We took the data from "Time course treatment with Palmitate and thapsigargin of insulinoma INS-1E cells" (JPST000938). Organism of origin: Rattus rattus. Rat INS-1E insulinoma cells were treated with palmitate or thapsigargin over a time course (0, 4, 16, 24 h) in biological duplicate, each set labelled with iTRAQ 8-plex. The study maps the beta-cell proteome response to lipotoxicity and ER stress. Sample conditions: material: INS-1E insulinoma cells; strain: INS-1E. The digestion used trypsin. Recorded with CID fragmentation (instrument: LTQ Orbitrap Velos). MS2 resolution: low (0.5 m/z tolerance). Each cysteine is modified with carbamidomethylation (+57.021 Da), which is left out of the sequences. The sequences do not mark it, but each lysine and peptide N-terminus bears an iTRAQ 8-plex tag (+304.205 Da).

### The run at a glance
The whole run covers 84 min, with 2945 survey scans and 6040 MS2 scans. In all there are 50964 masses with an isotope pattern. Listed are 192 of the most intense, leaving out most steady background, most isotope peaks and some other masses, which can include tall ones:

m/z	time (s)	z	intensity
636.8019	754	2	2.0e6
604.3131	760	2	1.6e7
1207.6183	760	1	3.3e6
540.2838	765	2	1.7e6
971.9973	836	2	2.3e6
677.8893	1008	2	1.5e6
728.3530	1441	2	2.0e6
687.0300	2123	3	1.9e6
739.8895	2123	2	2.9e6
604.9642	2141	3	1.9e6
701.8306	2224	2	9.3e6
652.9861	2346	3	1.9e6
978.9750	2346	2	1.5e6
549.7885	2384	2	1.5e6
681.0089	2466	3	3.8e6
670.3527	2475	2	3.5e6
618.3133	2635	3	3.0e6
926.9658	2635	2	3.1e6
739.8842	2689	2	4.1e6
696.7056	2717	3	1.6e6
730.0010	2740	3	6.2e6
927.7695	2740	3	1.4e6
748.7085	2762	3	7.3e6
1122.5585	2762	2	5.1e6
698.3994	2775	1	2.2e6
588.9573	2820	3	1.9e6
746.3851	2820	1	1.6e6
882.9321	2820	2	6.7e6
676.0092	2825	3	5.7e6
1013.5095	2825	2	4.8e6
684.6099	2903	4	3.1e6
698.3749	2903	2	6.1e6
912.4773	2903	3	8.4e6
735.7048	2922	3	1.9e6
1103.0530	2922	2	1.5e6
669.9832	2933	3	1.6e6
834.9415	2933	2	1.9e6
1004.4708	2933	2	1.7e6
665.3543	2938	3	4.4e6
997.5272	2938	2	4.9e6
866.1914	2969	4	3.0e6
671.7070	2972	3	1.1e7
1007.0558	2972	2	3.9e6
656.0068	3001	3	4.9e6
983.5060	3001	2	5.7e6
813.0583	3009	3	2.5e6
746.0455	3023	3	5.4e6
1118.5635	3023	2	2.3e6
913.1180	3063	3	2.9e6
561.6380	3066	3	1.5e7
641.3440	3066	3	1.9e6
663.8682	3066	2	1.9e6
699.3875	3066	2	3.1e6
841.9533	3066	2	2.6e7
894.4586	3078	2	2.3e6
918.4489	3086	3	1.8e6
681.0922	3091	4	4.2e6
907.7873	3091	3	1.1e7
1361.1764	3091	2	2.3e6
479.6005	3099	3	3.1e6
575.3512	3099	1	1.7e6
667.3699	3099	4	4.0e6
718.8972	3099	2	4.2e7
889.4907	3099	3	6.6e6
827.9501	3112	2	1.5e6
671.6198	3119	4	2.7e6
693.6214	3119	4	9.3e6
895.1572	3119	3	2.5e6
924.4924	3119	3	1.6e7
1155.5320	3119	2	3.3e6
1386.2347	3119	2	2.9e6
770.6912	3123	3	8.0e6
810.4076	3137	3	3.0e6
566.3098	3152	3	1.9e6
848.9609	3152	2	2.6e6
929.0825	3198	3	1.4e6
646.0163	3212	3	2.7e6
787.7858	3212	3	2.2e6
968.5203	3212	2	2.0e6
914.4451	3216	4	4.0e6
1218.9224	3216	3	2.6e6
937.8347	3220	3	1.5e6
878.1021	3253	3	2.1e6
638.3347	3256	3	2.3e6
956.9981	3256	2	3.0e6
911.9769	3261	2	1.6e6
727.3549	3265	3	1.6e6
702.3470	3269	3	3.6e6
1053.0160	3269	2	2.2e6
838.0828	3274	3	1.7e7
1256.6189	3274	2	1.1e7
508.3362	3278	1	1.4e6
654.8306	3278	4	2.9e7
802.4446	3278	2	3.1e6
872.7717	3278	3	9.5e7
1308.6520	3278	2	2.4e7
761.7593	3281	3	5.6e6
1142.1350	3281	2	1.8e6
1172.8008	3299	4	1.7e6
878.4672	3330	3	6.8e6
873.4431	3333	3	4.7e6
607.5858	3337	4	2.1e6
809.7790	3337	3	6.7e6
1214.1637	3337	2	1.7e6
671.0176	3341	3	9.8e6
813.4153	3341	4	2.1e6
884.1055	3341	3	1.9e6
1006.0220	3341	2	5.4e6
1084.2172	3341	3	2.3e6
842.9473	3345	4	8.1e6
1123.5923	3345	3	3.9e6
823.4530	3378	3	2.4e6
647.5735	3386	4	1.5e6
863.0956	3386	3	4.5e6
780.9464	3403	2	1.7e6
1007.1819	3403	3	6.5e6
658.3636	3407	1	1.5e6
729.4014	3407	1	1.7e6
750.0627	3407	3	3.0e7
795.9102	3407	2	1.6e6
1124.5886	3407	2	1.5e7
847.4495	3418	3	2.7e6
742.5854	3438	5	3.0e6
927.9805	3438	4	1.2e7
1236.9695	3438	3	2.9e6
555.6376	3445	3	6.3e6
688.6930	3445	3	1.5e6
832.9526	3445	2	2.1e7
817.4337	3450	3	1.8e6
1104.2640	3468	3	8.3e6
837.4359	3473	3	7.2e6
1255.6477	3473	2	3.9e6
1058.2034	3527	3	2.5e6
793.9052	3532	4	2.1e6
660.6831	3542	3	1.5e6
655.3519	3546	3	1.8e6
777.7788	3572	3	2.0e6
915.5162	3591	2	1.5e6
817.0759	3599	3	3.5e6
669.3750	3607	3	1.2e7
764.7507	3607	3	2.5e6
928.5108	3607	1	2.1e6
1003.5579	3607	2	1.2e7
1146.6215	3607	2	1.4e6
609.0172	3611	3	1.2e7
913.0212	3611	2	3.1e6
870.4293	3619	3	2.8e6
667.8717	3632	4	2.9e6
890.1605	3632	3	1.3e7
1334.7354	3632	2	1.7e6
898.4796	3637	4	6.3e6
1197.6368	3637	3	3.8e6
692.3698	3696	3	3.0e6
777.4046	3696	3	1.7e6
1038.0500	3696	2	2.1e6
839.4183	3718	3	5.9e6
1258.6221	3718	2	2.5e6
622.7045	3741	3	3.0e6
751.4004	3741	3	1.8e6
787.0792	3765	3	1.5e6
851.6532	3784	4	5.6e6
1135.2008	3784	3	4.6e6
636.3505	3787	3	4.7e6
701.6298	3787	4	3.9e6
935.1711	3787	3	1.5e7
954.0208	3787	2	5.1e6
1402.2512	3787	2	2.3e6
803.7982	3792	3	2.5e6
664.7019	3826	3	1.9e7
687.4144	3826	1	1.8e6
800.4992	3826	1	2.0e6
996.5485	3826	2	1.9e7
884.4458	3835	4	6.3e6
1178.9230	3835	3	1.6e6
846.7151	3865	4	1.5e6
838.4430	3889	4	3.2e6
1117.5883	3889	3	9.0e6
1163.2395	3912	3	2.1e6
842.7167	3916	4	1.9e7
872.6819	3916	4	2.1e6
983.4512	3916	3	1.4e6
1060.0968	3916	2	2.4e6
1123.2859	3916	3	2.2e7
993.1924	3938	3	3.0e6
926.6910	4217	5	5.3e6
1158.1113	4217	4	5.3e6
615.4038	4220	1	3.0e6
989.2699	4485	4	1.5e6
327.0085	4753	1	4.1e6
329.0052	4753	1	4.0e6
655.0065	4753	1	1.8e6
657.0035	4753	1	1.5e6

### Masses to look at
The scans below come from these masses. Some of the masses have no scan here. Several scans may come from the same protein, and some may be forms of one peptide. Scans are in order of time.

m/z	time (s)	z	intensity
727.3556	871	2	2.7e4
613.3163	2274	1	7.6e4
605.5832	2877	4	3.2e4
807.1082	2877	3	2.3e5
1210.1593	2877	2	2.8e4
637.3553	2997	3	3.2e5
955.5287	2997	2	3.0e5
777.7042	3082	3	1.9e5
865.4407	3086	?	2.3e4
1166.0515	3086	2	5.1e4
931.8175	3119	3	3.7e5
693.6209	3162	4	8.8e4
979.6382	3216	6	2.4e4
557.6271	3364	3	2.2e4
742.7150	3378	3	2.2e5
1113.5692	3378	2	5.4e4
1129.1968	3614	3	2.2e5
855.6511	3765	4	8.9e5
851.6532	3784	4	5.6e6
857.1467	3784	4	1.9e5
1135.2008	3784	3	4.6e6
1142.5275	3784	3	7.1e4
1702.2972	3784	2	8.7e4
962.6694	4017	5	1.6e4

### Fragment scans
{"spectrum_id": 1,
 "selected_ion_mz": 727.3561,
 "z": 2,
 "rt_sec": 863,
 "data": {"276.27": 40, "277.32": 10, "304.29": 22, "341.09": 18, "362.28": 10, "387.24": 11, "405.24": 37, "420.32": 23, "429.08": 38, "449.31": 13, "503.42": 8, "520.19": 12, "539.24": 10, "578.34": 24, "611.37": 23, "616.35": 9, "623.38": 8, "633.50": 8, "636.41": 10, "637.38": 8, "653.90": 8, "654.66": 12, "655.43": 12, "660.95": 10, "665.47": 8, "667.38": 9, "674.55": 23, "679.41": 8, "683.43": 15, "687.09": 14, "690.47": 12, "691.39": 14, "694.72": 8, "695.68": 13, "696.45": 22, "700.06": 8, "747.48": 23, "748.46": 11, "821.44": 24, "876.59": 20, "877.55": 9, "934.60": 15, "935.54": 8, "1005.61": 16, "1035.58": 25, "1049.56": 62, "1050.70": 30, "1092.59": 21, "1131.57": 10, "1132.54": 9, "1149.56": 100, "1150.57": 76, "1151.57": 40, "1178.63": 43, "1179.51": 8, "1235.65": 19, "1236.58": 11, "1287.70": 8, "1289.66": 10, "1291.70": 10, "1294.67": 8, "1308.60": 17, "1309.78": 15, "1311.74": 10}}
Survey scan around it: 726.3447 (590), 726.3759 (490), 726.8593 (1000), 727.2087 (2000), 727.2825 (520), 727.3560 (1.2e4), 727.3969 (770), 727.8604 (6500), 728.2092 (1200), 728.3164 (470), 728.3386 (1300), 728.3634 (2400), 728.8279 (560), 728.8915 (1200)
Peak identities:
b7 1049.56
b8 1178.63
y2 276.27
y3 405.24
b7 isotope 1050.70
b5 821.44
b3 578.34
y6 747.48
y9 1092.59
y7 876.59
y8 1005.61
b6 934.60
b2 449.31
y4 520.19
y6 isotope 748.46
y3-H2O 387.24
b1 362.28
y7 isotope 877.55
y5-NH3 616.35
b6 isotope 935.54
y8++ 503.42
b8 isotope 1179.51
a4 679.41
y5 633.50
Leading candidate: GSEENLDETR
P(correct): 0.99
Other candidates: none in contention
Protein: Alpha-adducin (Add1, Q63028, Rattus norvegicus)

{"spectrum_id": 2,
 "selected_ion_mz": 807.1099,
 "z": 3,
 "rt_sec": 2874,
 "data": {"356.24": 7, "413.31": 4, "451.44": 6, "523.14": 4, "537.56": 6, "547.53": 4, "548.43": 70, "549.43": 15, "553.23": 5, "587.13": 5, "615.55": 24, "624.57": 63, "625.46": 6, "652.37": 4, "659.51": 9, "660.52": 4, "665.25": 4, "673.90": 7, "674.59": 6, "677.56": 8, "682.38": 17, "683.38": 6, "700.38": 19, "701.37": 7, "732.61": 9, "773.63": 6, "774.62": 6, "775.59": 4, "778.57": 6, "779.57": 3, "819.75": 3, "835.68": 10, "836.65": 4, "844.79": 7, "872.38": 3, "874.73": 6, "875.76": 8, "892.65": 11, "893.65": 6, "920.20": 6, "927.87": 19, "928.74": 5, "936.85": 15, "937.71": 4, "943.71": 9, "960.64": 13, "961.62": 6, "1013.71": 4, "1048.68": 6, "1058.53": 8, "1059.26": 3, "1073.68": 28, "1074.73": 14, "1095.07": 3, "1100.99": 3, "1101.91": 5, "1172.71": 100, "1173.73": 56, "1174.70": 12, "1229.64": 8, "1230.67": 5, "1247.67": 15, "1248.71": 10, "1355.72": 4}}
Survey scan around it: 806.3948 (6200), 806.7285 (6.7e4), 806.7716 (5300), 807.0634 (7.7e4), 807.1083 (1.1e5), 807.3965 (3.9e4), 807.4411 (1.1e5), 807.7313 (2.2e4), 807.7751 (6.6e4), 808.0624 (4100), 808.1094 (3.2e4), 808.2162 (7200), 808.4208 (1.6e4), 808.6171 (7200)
Peak identities:
b8 1172.71
y2 548.43
y9++ 624.57
b8 isotope 1173.73
b7 1073.68
y9-H2O++ 615.55
b10++ 700.38
b15++ 936.85
y9 1247.67
y2 isotope 549.43
b7 isotope 1074.73
b6 960.64
y6 892.65
y9 isotope 1248.71
y5 835.68
b3 659.51
y3 677.56
y10++ 673.90
y1 451.44
y4 778.57
b6 isotope 961.62
y6 isotope 893.65
y5 isotope 836.65
y4 isotope 779.57
Leading candidate: QLIDEGIVPEEGGTEPK
P(correct): 0.99
Other candidates: none in contention
Protein: Zc3hc1 protein (Zc3hc1, B2RYM6, Rattus norvegicus)

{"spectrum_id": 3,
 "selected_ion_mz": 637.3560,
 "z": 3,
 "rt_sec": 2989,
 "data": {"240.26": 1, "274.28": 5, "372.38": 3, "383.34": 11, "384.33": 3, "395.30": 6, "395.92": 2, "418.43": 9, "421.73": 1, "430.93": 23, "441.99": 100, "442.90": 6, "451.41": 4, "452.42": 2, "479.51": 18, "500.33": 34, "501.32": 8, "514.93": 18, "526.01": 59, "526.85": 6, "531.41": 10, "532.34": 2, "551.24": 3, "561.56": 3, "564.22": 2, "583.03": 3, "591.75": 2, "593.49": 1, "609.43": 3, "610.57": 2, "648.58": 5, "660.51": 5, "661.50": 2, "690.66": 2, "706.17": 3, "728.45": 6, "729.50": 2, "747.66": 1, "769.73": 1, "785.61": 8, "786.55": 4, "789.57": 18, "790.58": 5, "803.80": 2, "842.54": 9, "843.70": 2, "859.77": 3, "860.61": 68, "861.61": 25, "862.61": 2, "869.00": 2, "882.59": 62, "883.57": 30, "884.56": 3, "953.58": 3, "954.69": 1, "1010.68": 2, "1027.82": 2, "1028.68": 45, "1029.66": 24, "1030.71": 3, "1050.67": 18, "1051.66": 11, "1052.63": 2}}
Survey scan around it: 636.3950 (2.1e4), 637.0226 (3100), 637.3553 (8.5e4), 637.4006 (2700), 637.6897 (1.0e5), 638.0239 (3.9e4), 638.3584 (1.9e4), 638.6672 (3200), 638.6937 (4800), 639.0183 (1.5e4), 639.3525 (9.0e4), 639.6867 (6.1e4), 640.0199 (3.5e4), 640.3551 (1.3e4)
Peak identities:
y8++ 441.99
b5 860.61
y8 882.59
y10++ 526.01
b7 1028.68
y4 500.33
y8 isotope 883.57
b5 isotope 861.61
b7 isotope 1029.66
b5++ 430.93
b6++ 479.51
b7++ 514.93
b4 789.57
y10 1050.67
y10 isotope 1051.66
b2 531.41
b5-H2O 842.54
b1 418.43
y4 isotope 501.32
y7 785.61
y6 728.45
y2 274.28
b4 isotope 790.58
b10++ 648.58
b3 660.51
y7 isotope 786.55
y11++ 561.56
b11++ 706.17
y9 953.58
b9-H2O++ 583.03
b2 isotope 532.34
b5-H2O isotope 843.70
y6 isotope 729.50
b3 isotope 661.50
y9 isotope 954.69
Leading candidate: IIEEAPAPGIDPEVR
P(correct): 0.99
Other candidates: none in contention
Protein: Methylcrotonoyl-CoA carboxylase subunit alpha, mitochondrial (Mccc1, Q5I0C3, Rattus norvegicus)

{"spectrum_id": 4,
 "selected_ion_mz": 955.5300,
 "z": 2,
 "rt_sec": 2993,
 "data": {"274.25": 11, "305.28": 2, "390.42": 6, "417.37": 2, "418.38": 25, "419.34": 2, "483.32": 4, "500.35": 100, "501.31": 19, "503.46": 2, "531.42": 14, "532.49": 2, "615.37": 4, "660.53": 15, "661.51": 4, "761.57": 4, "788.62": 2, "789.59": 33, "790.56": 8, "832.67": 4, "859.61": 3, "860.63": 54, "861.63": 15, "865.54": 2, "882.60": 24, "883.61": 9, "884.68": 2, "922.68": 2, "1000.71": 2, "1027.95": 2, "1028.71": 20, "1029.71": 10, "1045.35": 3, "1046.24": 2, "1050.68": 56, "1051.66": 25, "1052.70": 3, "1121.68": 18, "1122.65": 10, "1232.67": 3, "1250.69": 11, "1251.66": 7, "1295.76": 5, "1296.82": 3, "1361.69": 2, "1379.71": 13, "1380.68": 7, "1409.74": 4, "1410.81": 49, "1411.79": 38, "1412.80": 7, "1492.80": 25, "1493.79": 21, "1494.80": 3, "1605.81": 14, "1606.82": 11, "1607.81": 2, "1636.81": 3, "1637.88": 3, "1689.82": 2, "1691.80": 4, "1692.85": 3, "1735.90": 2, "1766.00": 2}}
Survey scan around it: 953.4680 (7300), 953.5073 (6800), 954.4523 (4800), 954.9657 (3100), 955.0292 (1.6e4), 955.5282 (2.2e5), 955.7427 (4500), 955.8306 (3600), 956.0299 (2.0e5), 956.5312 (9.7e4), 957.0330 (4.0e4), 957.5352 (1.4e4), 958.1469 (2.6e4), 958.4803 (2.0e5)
Same neutral mass as scan 3, in a different charge state and at about the same time. Recurring here: scan 3's b3, b4, b5, b7, y2, y4, y8 and y10.
Peak identities:
y4 500.35
y10 1050.68
b5 860.63
b11 1410.81
b11 isotope 1411.79
b4 789.59
y14 1492.80
b1 418.38
y10 isotope 1051.66
y8 882.60
y14 isotope 1493.79
b7 1028.71
y4 isotope 501.31
y11 1121.68
b5 isotope 861.63
b3 660.53
b2 531.42
y13 1379.71
y2 274.25
y12 1250.69
y11 isotope 1122.65
b7 isotope 1029.71
y8 isotope 883.61
b4 isotope 790.56
y13 isotope 1380.68
y12 isotope 1251.66
a1 390.42
b10 1295.76
a5 832.67
y4-NH3 483.32
a4 761.57
b3 isotope 661.51
y5 615.37
b13 isotope 1637.88
b13 1636.81
y12-H2O 1232.67
b10 isotope 1296.82
b1 isotope 419.34
a2 503.46
y13-H2O 1361.69
b2 isotope 532.49
y8-NH3 865.54
Leading candidate: IIEEAPAPGIDPEVR
P(correct): 0.99
Other candidates: none in contention
Protein: Methylcrotonoyl-CoA carboxylase subunit alpha, mitochondrial (Mccc1, Q5I0C3, Rattus norvegicus)

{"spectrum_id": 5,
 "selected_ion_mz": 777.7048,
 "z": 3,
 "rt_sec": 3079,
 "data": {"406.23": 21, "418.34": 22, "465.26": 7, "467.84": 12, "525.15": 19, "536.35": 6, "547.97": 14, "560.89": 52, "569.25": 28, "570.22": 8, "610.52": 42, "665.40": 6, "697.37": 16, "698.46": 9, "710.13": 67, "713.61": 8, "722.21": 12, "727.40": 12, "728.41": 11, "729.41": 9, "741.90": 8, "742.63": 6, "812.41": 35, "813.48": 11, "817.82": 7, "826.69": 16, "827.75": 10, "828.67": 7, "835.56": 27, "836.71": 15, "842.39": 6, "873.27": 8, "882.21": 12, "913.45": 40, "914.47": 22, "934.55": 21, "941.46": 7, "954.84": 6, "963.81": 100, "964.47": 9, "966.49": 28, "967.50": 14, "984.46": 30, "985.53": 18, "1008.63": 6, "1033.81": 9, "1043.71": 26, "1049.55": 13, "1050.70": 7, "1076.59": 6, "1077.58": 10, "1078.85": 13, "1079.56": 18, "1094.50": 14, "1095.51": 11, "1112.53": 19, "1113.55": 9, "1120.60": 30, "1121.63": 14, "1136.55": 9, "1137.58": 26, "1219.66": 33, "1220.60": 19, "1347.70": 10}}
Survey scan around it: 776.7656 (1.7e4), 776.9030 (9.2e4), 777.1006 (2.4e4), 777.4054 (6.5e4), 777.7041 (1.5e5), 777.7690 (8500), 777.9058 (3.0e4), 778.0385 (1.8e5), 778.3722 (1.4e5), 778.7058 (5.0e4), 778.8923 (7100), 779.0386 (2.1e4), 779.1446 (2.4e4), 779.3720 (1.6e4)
Peak identities:
b15++ 963.81
b11++ 710.13
b8++ 560.89
b9++ 610.52
y7 913.45
y6 812.41
b9 1219.66
b8 1120.60
y8 984.46
y8-H2O 966.49
y4 569.25
b5 835.56
b16++ 1043.71
y7 isotope 914.47
y3 406.23
b6 934.55
b9 isotope 1220.60
y9 1112.53
y8 isotope 985.53
y5 697.37
b5 isotope 836.71
b8 isotope 1121.63
y9-H2O++ 547.97
y8-H2O isotope 967.50
y9-H2O 1094.50
b7 1049.55
b14++ 882.21
y9-H2O isotope 1095.51
y6 isotope 813.48
b10 1347.70
y9 isotope 1113.55
y5 isotope 698.46
y4 isotope 570.22
b7 isotope 1050.70
b1 465.26
b13++ 817.82
b3 665.40
b2 536.35
Leading candidate: CAEGLVDAVQATDQYCAR
P(correct): 0.99
Other candidates: none in contention
Protein: Conserved oligomeric Golgi complex subunit 1 (Cog1, A0A8I6AFV4, Rattus norvegicus)

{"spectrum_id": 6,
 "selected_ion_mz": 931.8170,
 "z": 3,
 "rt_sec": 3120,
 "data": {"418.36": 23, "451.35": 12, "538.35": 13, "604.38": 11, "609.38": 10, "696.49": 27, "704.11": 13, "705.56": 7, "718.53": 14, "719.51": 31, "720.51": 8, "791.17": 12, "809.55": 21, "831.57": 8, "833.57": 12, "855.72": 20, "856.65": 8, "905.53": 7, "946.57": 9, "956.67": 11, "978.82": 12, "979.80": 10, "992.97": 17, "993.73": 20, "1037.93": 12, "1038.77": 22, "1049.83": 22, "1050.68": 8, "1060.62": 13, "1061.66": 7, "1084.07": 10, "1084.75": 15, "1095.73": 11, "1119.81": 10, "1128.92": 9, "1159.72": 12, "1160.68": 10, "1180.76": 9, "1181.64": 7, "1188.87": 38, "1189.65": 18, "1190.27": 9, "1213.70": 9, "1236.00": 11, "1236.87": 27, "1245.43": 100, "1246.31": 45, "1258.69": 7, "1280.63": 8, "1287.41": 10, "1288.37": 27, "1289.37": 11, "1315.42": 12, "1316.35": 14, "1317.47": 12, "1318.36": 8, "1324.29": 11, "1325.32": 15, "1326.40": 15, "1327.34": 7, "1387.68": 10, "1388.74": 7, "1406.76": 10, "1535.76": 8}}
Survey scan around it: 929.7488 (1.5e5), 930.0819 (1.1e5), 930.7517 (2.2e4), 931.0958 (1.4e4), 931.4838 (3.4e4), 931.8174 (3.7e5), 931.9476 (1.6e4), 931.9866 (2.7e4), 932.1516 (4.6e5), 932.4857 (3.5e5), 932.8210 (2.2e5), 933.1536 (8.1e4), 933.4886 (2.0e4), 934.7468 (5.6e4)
Peak identities: nothing assigned
Leading candidate: no peptide assigned

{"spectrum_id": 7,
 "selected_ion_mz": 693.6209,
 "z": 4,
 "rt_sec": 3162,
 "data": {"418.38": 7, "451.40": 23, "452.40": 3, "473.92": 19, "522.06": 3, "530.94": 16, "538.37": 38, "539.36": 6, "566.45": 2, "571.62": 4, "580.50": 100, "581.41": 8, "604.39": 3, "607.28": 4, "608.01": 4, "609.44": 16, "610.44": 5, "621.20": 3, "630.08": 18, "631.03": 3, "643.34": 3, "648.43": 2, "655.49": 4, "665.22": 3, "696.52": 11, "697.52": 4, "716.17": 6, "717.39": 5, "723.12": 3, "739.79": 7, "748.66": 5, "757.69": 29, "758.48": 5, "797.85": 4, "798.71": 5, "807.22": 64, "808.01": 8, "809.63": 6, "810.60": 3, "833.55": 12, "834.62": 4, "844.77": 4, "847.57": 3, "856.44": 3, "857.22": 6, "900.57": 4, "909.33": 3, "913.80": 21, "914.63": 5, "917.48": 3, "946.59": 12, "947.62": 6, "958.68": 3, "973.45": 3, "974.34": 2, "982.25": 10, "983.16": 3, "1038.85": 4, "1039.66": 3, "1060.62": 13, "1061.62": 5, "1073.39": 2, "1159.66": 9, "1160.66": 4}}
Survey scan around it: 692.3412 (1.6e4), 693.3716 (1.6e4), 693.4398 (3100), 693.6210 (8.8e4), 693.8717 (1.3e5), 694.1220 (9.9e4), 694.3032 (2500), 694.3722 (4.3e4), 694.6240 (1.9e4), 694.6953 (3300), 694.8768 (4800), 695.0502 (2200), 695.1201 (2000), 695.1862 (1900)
Peak identities:
b8++ 580.50
y12++ 807.22
y2 538.37
y11++ 757.69
y1 451.40
y14++ 913.80
b6++ 473.92
b9++ 630.08
y3 609.44
b7++ 530.94
b7 1060.62
b6 946.59
b5 833.55
y4 696.52
b15++ 982.25
b8 1159.66
b1 418.38
y2 isotope 539.36
y5 809.63
b6 isotope 947.62
b7 isotope 1061.62
y3 isotope 610.44
y4 isotope 697.52
b8 isotope 1160.66
b5 isotope 834.62
y1 isotope 452.40
y5 isotope 810.60
b3 604.39
Leading candidate: LGEDNINVVEGNEQFISASK
P(correct): 0.99
Other candidates: none in contention
Protein: Serine protease 1 (PRSS1, P00760, Bos taurus), a common contaminant

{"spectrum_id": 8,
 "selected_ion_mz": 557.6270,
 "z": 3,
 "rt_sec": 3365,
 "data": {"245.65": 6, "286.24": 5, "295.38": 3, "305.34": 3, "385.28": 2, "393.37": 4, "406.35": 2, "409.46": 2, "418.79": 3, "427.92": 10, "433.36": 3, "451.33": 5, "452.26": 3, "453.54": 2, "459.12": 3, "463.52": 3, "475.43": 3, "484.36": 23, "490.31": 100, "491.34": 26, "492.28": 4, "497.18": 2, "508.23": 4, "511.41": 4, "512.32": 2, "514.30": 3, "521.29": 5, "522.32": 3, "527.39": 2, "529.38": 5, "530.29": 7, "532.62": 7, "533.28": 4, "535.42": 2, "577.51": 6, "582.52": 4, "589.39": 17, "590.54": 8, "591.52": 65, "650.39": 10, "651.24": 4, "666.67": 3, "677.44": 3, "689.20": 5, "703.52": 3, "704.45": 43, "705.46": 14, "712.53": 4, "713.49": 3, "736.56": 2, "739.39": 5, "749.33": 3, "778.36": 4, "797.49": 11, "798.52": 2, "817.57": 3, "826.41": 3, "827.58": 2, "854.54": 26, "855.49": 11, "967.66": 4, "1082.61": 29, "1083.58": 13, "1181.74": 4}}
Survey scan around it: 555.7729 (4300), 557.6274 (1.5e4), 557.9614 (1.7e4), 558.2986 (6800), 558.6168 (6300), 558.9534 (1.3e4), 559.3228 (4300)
Peak identities:
y4 490.31
b8++ 591.52
y6 704.45
b7 1082.61
y4 isotope 491.34
b5 854.54
b6++ 484.36
y5 589.39
y6 isotope 705.46
b7 isotope 1083.58
b5 isotope 855.49
b4 797.49
b3 650.39
b5++ 427.92
y5 isotope 590.54
y3 393.37
b6 967.66
b3 isotope 651.24
y9++ 511.41
b8 1181.74
y7 817.57
y7++ 409.46
b1 406.35
b2 535.42
b4 isotope 798.52
Leading candidate: TEDFGLDVPAFR
P(correct): 0.99
Other candidates: none in contention
Protein: Dual specificity testis-specific protein kinase 1 (Tesk1, Q63572, Rattus norvegicus)

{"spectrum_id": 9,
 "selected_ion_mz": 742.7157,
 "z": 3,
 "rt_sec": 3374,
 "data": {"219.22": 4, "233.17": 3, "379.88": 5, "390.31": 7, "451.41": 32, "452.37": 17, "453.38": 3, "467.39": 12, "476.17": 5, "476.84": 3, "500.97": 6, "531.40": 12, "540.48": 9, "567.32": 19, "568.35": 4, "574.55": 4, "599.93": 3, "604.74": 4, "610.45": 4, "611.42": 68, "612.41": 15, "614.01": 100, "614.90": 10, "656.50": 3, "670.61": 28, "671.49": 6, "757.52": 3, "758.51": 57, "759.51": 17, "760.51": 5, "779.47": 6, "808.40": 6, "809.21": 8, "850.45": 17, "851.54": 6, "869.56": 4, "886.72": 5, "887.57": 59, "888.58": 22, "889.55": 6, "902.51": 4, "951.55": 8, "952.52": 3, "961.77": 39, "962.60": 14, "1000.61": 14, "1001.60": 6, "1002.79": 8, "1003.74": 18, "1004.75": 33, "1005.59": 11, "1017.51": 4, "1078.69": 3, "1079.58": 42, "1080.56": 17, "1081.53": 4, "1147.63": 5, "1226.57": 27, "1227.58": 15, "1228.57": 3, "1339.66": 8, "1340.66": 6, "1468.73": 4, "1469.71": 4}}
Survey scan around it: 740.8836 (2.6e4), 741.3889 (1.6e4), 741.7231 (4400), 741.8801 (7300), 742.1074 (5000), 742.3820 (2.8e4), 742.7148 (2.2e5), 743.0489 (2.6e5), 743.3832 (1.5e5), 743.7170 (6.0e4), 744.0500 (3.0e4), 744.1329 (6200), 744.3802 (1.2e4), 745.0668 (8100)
Peak identities:
b8++ 614.01
y2 611.42
y4 887.57
y3 758.51
b7 1079.58
y1 451.41
b9++ 670.61
b8 1226.57
b2 567.32
b5 850.45
y3 isotope 759.51
b7 isotope 1080.56
b8 isotope 1227.58
y2 isotope 612.41
y5 1000.61
b7-H2O++ 531.40
b6-H2O++ 467.39
b7++ 540.48
b9 1339.66
b6 951.55
b5 isotope 851.54
b9 isotope 1340.66
y5 isotope 1001.60
b11++ 808.40
y5++ 500.97
b4 779.47
y6 1147.63
y3++ 379.88
b10 1468.73
b2 isotope 568.35
y4-H2O 869.56
y6++ 574.55
b10 isotope 1469.71
b6 isotope 952.52
Leading candidate: FDPDATQFIEFCK
P(correct): 0.99
Other candidates: none in contention
Protein: Sodium channel protein type 3 subunit alpha (Scn3a, P08104, Rattus norvegicus) (or a close relative)

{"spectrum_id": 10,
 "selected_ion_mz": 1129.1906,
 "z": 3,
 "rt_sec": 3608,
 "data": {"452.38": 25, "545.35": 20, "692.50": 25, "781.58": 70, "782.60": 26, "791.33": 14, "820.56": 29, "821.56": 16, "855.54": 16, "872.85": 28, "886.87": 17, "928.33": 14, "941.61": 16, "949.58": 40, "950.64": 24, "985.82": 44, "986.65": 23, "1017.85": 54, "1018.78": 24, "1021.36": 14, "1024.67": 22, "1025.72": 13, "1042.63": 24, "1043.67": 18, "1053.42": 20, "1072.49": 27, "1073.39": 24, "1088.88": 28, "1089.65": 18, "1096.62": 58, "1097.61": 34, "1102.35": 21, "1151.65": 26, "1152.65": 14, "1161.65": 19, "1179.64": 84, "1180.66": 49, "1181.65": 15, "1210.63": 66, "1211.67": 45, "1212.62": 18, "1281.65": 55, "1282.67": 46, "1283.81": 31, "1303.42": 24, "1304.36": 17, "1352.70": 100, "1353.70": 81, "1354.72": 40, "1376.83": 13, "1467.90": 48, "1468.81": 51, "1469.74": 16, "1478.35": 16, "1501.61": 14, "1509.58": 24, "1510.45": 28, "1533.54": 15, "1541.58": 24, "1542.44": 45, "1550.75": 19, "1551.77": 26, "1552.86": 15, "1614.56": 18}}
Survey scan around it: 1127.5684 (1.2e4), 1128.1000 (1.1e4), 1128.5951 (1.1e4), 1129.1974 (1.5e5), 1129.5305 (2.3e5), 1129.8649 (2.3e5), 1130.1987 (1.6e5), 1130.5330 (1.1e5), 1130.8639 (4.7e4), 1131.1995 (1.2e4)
Peak identities:
y11 1352.70
b7 1179.64
y11 isotope 1353.70
b4 781.58
y9 1210.63
y8 1096.62
y10 1281.65
b15++ 1017.85
b23-H2O++ 1468.81
b7 isotope 1180.66
y25++ or y12 1467.90
y10 isotope 1282.67
y9 isotope 1211.67
y7 949.58
y8 isotope 1097.61
y6 820.56
b17++ 1088.88
a7 1151.65
b4 isotope 782.60
y5 692.50
b1 452.38
b6 1042.63
y7 isotope 950.64
y22++ 1303.42
b6-H2O 1024.67
y4 545.35
b16++ 1053.42
b7-H2O 1161.65
b6 isotope 1043.67
b13++ 886.87
y16++ or b5 941.61
y6 isotope 821.56
y14-H2O++ 855.54
b6-H2O isotope 1025.72
Leading candidate: FTLDCTHPVED[Dehydrated]GIM[Oxidation]DAANFEQFLQER
P(correct): 0.35
Other candidates: FTLDCTHPVE[Dehydrated]DGIM[Oxidation]DAANFEQFLQER (prob. 0.25); FTLDCT[Dehydrated]HPVEDGIM[Oxidation]DAANFEQFLQER (prob. 0.15); FTLDCTHPVEDGIM[Oxidation]D[Dehydrated]AANFEQFLQER (prob. 0.05)
Protein: Large ribosomal subunit protein eL22 (Rpl22, P47198, Rattus norvegicus)

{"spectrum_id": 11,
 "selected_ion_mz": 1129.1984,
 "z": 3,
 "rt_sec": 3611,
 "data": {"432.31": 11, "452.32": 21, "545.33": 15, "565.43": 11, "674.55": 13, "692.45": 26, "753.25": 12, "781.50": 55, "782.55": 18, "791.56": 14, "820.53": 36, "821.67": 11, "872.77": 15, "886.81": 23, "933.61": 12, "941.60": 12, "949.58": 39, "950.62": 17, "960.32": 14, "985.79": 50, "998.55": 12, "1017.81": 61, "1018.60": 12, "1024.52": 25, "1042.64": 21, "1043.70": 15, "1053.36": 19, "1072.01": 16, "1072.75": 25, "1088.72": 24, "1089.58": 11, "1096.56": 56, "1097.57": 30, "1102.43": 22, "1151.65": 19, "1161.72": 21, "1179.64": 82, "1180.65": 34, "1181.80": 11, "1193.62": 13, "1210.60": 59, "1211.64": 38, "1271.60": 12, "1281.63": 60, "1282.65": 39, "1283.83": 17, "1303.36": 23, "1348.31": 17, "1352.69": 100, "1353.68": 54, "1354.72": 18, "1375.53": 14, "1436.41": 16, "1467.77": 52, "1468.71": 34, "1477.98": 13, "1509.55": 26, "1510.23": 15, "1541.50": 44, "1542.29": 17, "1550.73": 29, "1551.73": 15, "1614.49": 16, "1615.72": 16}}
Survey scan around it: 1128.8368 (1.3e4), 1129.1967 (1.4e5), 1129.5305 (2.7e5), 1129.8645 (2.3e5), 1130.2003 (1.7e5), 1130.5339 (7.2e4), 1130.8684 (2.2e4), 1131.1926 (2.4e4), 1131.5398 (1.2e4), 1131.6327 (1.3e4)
Peak identities:
y11 1352.69
b7 1179.64
b15++ 1017.81
y10 1281.63
y9 1210.60
y8 1096.56
b4 781.50
y11 isotope 1353.68
y12 1467.77
b24++ 1541.50
y7 949.58
y10 isotope 1282.65
y9 isotope 1211.64
y6 820.53
b7 isotope 1180.65
y12 isotope 1468.71
y8 isotope 1097.57
y5 692.45
b6-H2O 1024.52
b17++ 1088.72
b13++ 886.81
y22++ 1303.36
b6 1042.64
b1 452.32
b7-H2O 1161.72
a7 1151.65
b16++ 1053.36
b4 isotope 782.55
y7 isotope 950.62
y4 545.33
b6 isotope 1043.70
b14++ 960.32
y9-NH3 1193.62
b23++ 1477.98
y16++ or b5 941.60
y6 isotope 821.67
y3 432.31
Leading candidate: FTLDCTHPVED[Dehydrated]GIM[Oxidation]DAANFEQFLQER
P(correct): 0.60
Other candidates: FTLDCTHPVE[Dehydrated]DGIM[Oxidation]DAANFEQFLQER (prob. 0.20)
Protein: Large ribosomal subunit protein eL22 (Rpl22, P47198, Rattus norvegicus), if the peptide is right

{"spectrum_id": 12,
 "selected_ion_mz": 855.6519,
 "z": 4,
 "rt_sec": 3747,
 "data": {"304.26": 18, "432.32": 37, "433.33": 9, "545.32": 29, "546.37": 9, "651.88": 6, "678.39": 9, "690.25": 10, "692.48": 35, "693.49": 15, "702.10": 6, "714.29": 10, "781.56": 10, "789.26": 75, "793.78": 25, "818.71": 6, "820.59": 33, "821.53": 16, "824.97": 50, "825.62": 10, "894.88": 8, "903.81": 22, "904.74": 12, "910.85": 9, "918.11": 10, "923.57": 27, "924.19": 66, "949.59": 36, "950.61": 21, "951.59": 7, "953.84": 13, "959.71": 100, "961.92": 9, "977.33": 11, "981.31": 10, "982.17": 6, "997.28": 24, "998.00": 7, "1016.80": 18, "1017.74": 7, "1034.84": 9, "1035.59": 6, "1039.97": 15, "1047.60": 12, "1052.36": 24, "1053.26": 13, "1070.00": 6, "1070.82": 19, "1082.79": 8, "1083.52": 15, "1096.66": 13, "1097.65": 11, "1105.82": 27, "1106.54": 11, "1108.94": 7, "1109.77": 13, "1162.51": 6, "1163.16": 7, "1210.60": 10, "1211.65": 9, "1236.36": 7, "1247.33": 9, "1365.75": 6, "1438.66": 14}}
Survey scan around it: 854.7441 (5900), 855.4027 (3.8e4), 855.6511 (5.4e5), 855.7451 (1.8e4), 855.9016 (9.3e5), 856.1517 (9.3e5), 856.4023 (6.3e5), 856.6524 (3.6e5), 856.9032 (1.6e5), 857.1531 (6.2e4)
Peak identities:
y3 432.32
y7 949.59
y5 692.48
y6 820.59
y4 545.32
b5-H2O 923.57
b17++ 1105.82
y20+++ 793.78
b13++ 903.81
y2 304.26
y6 isotope 821.53
y5 isotope 693.49
y8 1096.66
y8 isotope 1097.65
b14++ 977.33
y9 1210.60
b4 781.56
y4 isotope 546.37
y3 isotope 433.33
y9 isotope 1211.65
b15++ 1034.84
b19++ 1236.36
b11++ 818.71
b18++ 1162.51
b16++ 1070.00
Leading candidate: FTLDCTHP[Oxidation]VEDGIM[Oxidation]DAANFEQFLQER
P(correct): 0.40
Other candidates: FTLDCTH[Oxidation]PVEDGIM[Oxidation]DAANFEQFLQER (prob. 0.30)
Protein: Large ribosomal subunit protein eL22 (Rpl22, P47198, Rattus norvegicus), if the peptide is right

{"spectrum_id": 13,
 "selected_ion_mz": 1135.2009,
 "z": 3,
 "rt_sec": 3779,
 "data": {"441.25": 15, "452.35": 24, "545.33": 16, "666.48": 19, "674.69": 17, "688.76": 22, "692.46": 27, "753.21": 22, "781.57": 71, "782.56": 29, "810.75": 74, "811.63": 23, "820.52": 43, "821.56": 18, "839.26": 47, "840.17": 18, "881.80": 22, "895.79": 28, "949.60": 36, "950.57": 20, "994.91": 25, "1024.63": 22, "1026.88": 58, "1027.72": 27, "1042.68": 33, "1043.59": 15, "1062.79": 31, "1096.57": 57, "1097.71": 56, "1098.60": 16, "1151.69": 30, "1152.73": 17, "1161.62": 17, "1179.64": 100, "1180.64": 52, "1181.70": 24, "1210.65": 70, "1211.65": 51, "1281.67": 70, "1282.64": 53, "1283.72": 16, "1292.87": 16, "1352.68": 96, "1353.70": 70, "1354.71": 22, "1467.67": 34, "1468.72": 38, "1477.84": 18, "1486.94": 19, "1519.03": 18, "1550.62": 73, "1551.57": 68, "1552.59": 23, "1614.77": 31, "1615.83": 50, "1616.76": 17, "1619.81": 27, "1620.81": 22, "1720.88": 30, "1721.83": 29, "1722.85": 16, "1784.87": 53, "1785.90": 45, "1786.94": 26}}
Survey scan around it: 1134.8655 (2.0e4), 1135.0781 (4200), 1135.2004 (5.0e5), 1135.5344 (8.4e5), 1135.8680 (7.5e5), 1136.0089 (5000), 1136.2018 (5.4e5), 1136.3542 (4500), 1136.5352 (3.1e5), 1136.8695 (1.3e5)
Peak identities:
b7 1179.64
y11 1352.68
b11++ 810.75
b24++ 1550.62
b4 781.57
y11 isotope 1353.70
y9 1210.65
y10 1281.67
b15++ 1026.88
y8 1096.57
y10 isotope 1282.64
y15 1784.87
b7 isotope 1180.64
y9 isotope 1211.65
b12++ 839.26
y15 isotope 1785.90
y6 820.52
y7 949.60
y12 1467.67
b6 1042.68
y13 1614.77
b4 isotope 782.56
b13++ 895.79
b11 1619.81
y5 692.46
b1 452.35
b11 isotope 1620.81
b6-H2O 1024.63
b9++ 688.76
b10++ 753.21
b23++ 1486.94
b3 666.48
y6 isotope 821.56
b23-H2O++ 1477.84
b7-H2O 1161.62
y4 545.33
b20++ 1292.87
b6 isotope 1043.59
Leading candidate: FTLDCTHPVEDGIM[Oxidation]DAANFEQFLQER
P(correct): 0.99
Other candidates: none in contention
Protein: Large ribosomal subunit protein eL22 (Rpl22, P47198, Rattus norvegicus)

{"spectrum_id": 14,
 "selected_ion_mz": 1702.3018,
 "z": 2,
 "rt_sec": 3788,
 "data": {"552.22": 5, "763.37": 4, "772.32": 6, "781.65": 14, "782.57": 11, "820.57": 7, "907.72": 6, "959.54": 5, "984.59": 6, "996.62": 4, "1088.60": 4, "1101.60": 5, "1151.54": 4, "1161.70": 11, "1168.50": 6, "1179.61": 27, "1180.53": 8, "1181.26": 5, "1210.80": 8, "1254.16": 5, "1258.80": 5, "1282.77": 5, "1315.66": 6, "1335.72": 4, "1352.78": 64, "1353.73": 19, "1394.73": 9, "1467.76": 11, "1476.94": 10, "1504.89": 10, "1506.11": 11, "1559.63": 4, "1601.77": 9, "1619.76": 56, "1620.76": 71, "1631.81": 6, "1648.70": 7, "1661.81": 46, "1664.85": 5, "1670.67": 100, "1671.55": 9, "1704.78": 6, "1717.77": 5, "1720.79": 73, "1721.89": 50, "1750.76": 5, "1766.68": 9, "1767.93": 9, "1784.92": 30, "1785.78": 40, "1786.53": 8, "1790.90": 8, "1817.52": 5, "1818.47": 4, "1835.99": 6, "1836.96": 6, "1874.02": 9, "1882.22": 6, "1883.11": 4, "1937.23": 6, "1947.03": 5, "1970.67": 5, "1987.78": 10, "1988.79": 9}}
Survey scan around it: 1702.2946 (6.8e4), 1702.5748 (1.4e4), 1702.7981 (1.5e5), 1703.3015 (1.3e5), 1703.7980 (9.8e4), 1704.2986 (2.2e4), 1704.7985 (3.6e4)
The same neutral mass as scan 13, at another charge and at about the same time. Shared peaks include that scan's b4, b7, b11, y6, y9, y11, y12 and y15.
Peak identities:
y11 1352.78
b11 1619.76
y15 isotope 1785.78
y15 1784.92
b7 1179.61
y11 isotope 1353.73
b4 781.65
y12 1467.76
b7-H2O 1161.70
b10 1504.89
y25++ or a10 1476.94
b11-H2O 1601.77
y15-NH3 1767.93
y9 1210.80
b7 isotope 1180.53
y6 820.57
b8-H2O 1258.80
y11-NH3 1335.72
b4-H2O 763.37
a7 1151.54
Leading candidate: FTLDCTHPVEDGIM[Oxidation]DAANFEQFLQER
P(correct): 0.90
Other candidates: none in contention
Protein: Large ribosomal subunit protein eL22 (Rpl22, P47198, Rattus norvegicus)

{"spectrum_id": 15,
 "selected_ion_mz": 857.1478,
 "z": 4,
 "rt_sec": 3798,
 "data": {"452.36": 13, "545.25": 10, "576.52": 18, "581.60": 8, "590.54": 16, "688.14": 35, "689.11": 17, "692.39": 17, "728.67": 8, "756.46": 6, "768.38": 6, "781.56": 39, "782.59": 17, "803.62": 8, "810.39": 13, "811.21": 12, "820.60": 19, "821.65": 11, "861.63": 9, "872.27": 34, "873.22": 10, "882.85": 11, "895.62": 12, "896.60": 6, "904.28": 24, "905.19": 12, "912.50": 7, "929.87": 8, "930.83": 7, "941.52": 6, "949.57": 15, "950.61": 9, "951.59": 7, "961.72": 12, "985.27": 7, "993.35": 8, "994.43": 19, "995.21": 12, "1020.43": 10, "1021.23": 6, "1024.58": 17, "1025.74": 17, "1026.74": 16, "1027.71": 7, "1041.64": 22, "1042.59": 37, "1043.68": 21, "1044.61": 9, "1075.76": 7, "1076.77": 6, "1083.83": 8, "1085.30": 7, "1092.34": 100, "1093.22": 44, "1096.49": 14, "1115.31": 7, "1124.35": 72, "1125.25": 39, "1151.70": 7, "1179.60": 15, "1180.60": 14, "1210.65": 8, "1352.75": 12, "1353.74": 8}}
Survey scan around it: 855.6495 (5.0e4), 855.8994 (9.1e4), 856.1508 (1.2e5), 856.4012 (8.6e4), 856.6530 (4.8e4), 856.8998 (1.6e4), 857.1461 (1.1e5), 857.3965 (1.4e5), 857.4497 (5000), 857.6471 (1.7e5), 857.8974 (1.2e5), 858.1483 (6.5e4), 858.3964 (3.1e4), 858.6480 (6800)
Compared with scan 14, the neutral mass is about 21.97 Da heavier. The peaks in common include that scan's b4, b7, y6, y9 and y11.
Peak identities:
y19++ 1124.35
b4 781.56
b6 1042.59
y15++ 904.28
b6 isotope 1043.68
y6 820.60
b4 isotope 782.59
b6-H2O 1024.58
y5 692.39
b7++ 590.54
b7 1179.60
y7 949.57
y8 1096.49
b7 isotope 1180.60
b1 452.36
y16++ 961.72
y11 1352.75
b13++ 895.62
y6 isotope 821.65
y4 545.25
y7 isotope 950.61
y9 1210.65
y11 isotope 1353.74
a7 1151.70
y18++ 1075.76
b5 941.52
Leading candidate: FTLDCTHPVEDGIM[Oxidation]DAANFEQFLQER + a sodium ion in place of a proton (+21.982 Da) (site open)
P(correct): 0.90
Other candidates: none in contention
Protein: Large ribosomal subunit protein eL22 (Rpl22, P47198, Rattus norvegicus)

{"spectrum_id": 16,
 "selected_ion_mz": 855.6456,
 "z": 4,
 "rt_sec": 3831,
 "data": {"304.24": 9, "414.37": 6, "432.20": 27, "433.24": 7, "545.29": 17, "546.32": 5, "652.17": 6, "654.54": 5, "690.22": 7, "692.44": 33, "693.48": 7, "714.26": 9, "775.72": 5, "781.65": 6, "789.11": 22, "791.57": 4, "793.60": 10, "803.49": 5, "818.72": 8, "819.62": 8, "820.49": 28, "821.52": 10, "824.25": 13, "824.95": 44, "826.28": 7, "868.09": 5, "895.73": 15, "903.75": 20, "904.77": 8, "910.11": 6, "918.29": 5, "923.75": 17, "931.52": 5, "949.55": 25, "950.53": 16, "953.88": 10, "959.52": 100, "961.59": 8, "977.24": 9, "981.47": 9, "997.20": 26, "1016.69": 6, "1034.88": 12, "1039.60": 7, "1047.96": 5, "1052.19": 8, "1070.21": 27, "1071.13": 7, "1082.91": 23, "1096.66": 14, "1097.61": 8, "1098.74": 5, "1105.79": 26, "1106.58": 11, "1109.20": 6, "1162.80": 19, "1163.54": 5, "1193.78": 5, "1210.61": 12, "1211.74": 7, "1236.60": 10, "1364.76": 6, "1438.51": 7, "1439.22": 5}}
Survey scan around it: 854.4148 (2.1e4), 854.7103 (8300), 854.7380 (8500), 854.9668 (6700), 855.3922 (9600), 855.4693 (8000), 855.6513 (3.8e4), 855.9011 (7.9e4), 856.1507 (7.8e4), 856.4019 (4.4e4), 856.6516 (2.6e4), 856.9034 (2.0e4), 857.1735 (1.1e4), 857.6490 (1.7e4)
Peak identities:
y5 692.44
y6 820.49
b16++ 1070.21
y3 432.20
b17++ 1105.79
y7 949.55
b13++ 903.75
b18++ 1162.80
y4 545.29
y8 1096.66
b15++ 1034.88
y9 1210.61
y6 isotope 821.52
y20+++ 793.60
y2 304.24
b14++ 977.24
y8 isotope 1097.61
y5 isotope 693.48
y3 isotope 433.24
y9 isotope 1211.74
b21++ 1364.76
y4 isotope 546.32
y7-H2O 931.52
y6-NH3 803.49
Leading candidate: FTLDCTHP[Oxidation]VEDGIM[Oxidation]DAANFEQFLQER
P(correct): 0.35
Other candidates: FTLDCTH[Oxidation]PVEDGIM[Oxidation]DAANFEQFLQER (prob. 0.30)
Protein: Large ribosomal subunit protein eL22 (Rpl22, P47198, Rattus norvegicus), if the peptide is right

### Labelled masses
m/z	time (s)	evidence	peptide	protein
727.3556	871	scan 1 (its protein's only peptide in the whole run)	GSEENLDETR	Add1 (rests on one peptide)
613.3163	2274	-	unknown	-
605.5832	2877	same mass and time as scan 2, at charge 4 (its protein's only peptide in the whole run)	QLIDEGIVPEEGGTEPK	Zc3hc1 (rests on one peptide)
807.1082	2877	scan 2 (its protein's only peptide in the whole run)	QLIDEGIVPEEGGTEPK	Zc3hc1 (rests on one peptide)
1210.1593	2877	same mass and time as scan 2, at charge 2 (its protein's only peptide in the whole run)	QLIDEGIVPEEGGTEPK	Zc3hc1 (rests on one peptide)
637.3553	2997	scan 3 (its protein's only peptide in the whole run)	IIEEAPAPGIDPEVR	Mccc1 (rests on one peptide)
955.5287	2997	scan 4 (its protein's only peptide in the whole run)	IIEEAPAPGIDPEVR	Mccc1 (rests on one peptide)
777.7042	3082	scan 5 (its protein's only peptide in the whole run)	CAEGLVDAVQATDQYCAR	Cog1 (rests on one peptide)
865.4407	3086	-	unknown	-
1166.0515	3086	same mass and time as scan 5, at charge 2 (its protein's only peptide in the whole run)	CAEGLVDAVQATDQYCAR	Cog1 (rests on one peptide)
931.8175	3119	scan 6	unknown	-
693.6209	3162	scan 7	LGEDNINVVEGNEQFISASK	PRSS1 of Bos taurus, a contaminant
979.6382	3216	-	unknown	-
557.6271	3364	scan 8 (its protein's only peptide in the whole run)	TEDFGLDVPAFR	Tesk1 (rests on one peptide)
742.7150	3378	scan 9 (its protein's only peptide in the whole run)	FDPDATQFIEFCK	Scn3a (or a close relative) (rests on one peptide)
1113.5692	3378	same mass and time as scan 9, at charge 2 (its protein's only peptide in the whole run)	FDPDATQFIEFCK	Scn3a (or a close relative) (rests on one peptide)
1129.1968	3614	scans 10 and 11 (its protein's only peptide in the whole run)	FTLDCTHPVED[Dehydrated]GIM[Oxidation]DAANFEQFLQER (uncertain)	Rpl22, if the peptide is right (rests on one peptide)
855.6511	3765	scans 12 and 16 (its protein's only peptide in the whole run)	FTLDCTHP[Oxidation]VEDGIM[Oxidation]DAANFEQFLQER (only a guess)	Rpl22, if the peptide is right (rests on one peptide)
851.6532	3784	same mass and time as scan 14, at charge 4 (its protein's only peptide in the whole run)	FTLDCTHPVEDGIM[Oxidation]DAANFEQFLQER	Rpl22 (rests on one peptide)
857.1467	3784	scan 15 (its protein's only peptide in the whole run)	FTLDCTHPVEDGIM[Oxidation]DAANFEQFLQER plus a sodium ion in place of a proton (+21.982 Da), site not determined	Rpl22 (rests on one peptide)
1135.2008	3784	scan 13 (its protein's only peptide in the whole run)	FTLDCTHPVEDGIM[Oxidation]DAANFEQFLQER	Rpl22 (rests on one peptide)
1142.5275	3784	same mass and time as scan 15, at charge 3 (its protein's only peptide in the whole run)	FTLDCTHPVEDGIM[Oxidation]DAANFEQFLQER plus a sodium ion in place of a proton (+21.982 Da), site not determined	Rpl22 (rests on one peptide)
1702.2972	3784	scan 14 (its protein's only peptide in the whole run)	FTLDCTHPVEDGIM[Oxidation]DAANFEQFLQER	Rpl22 (rests on one peptide)
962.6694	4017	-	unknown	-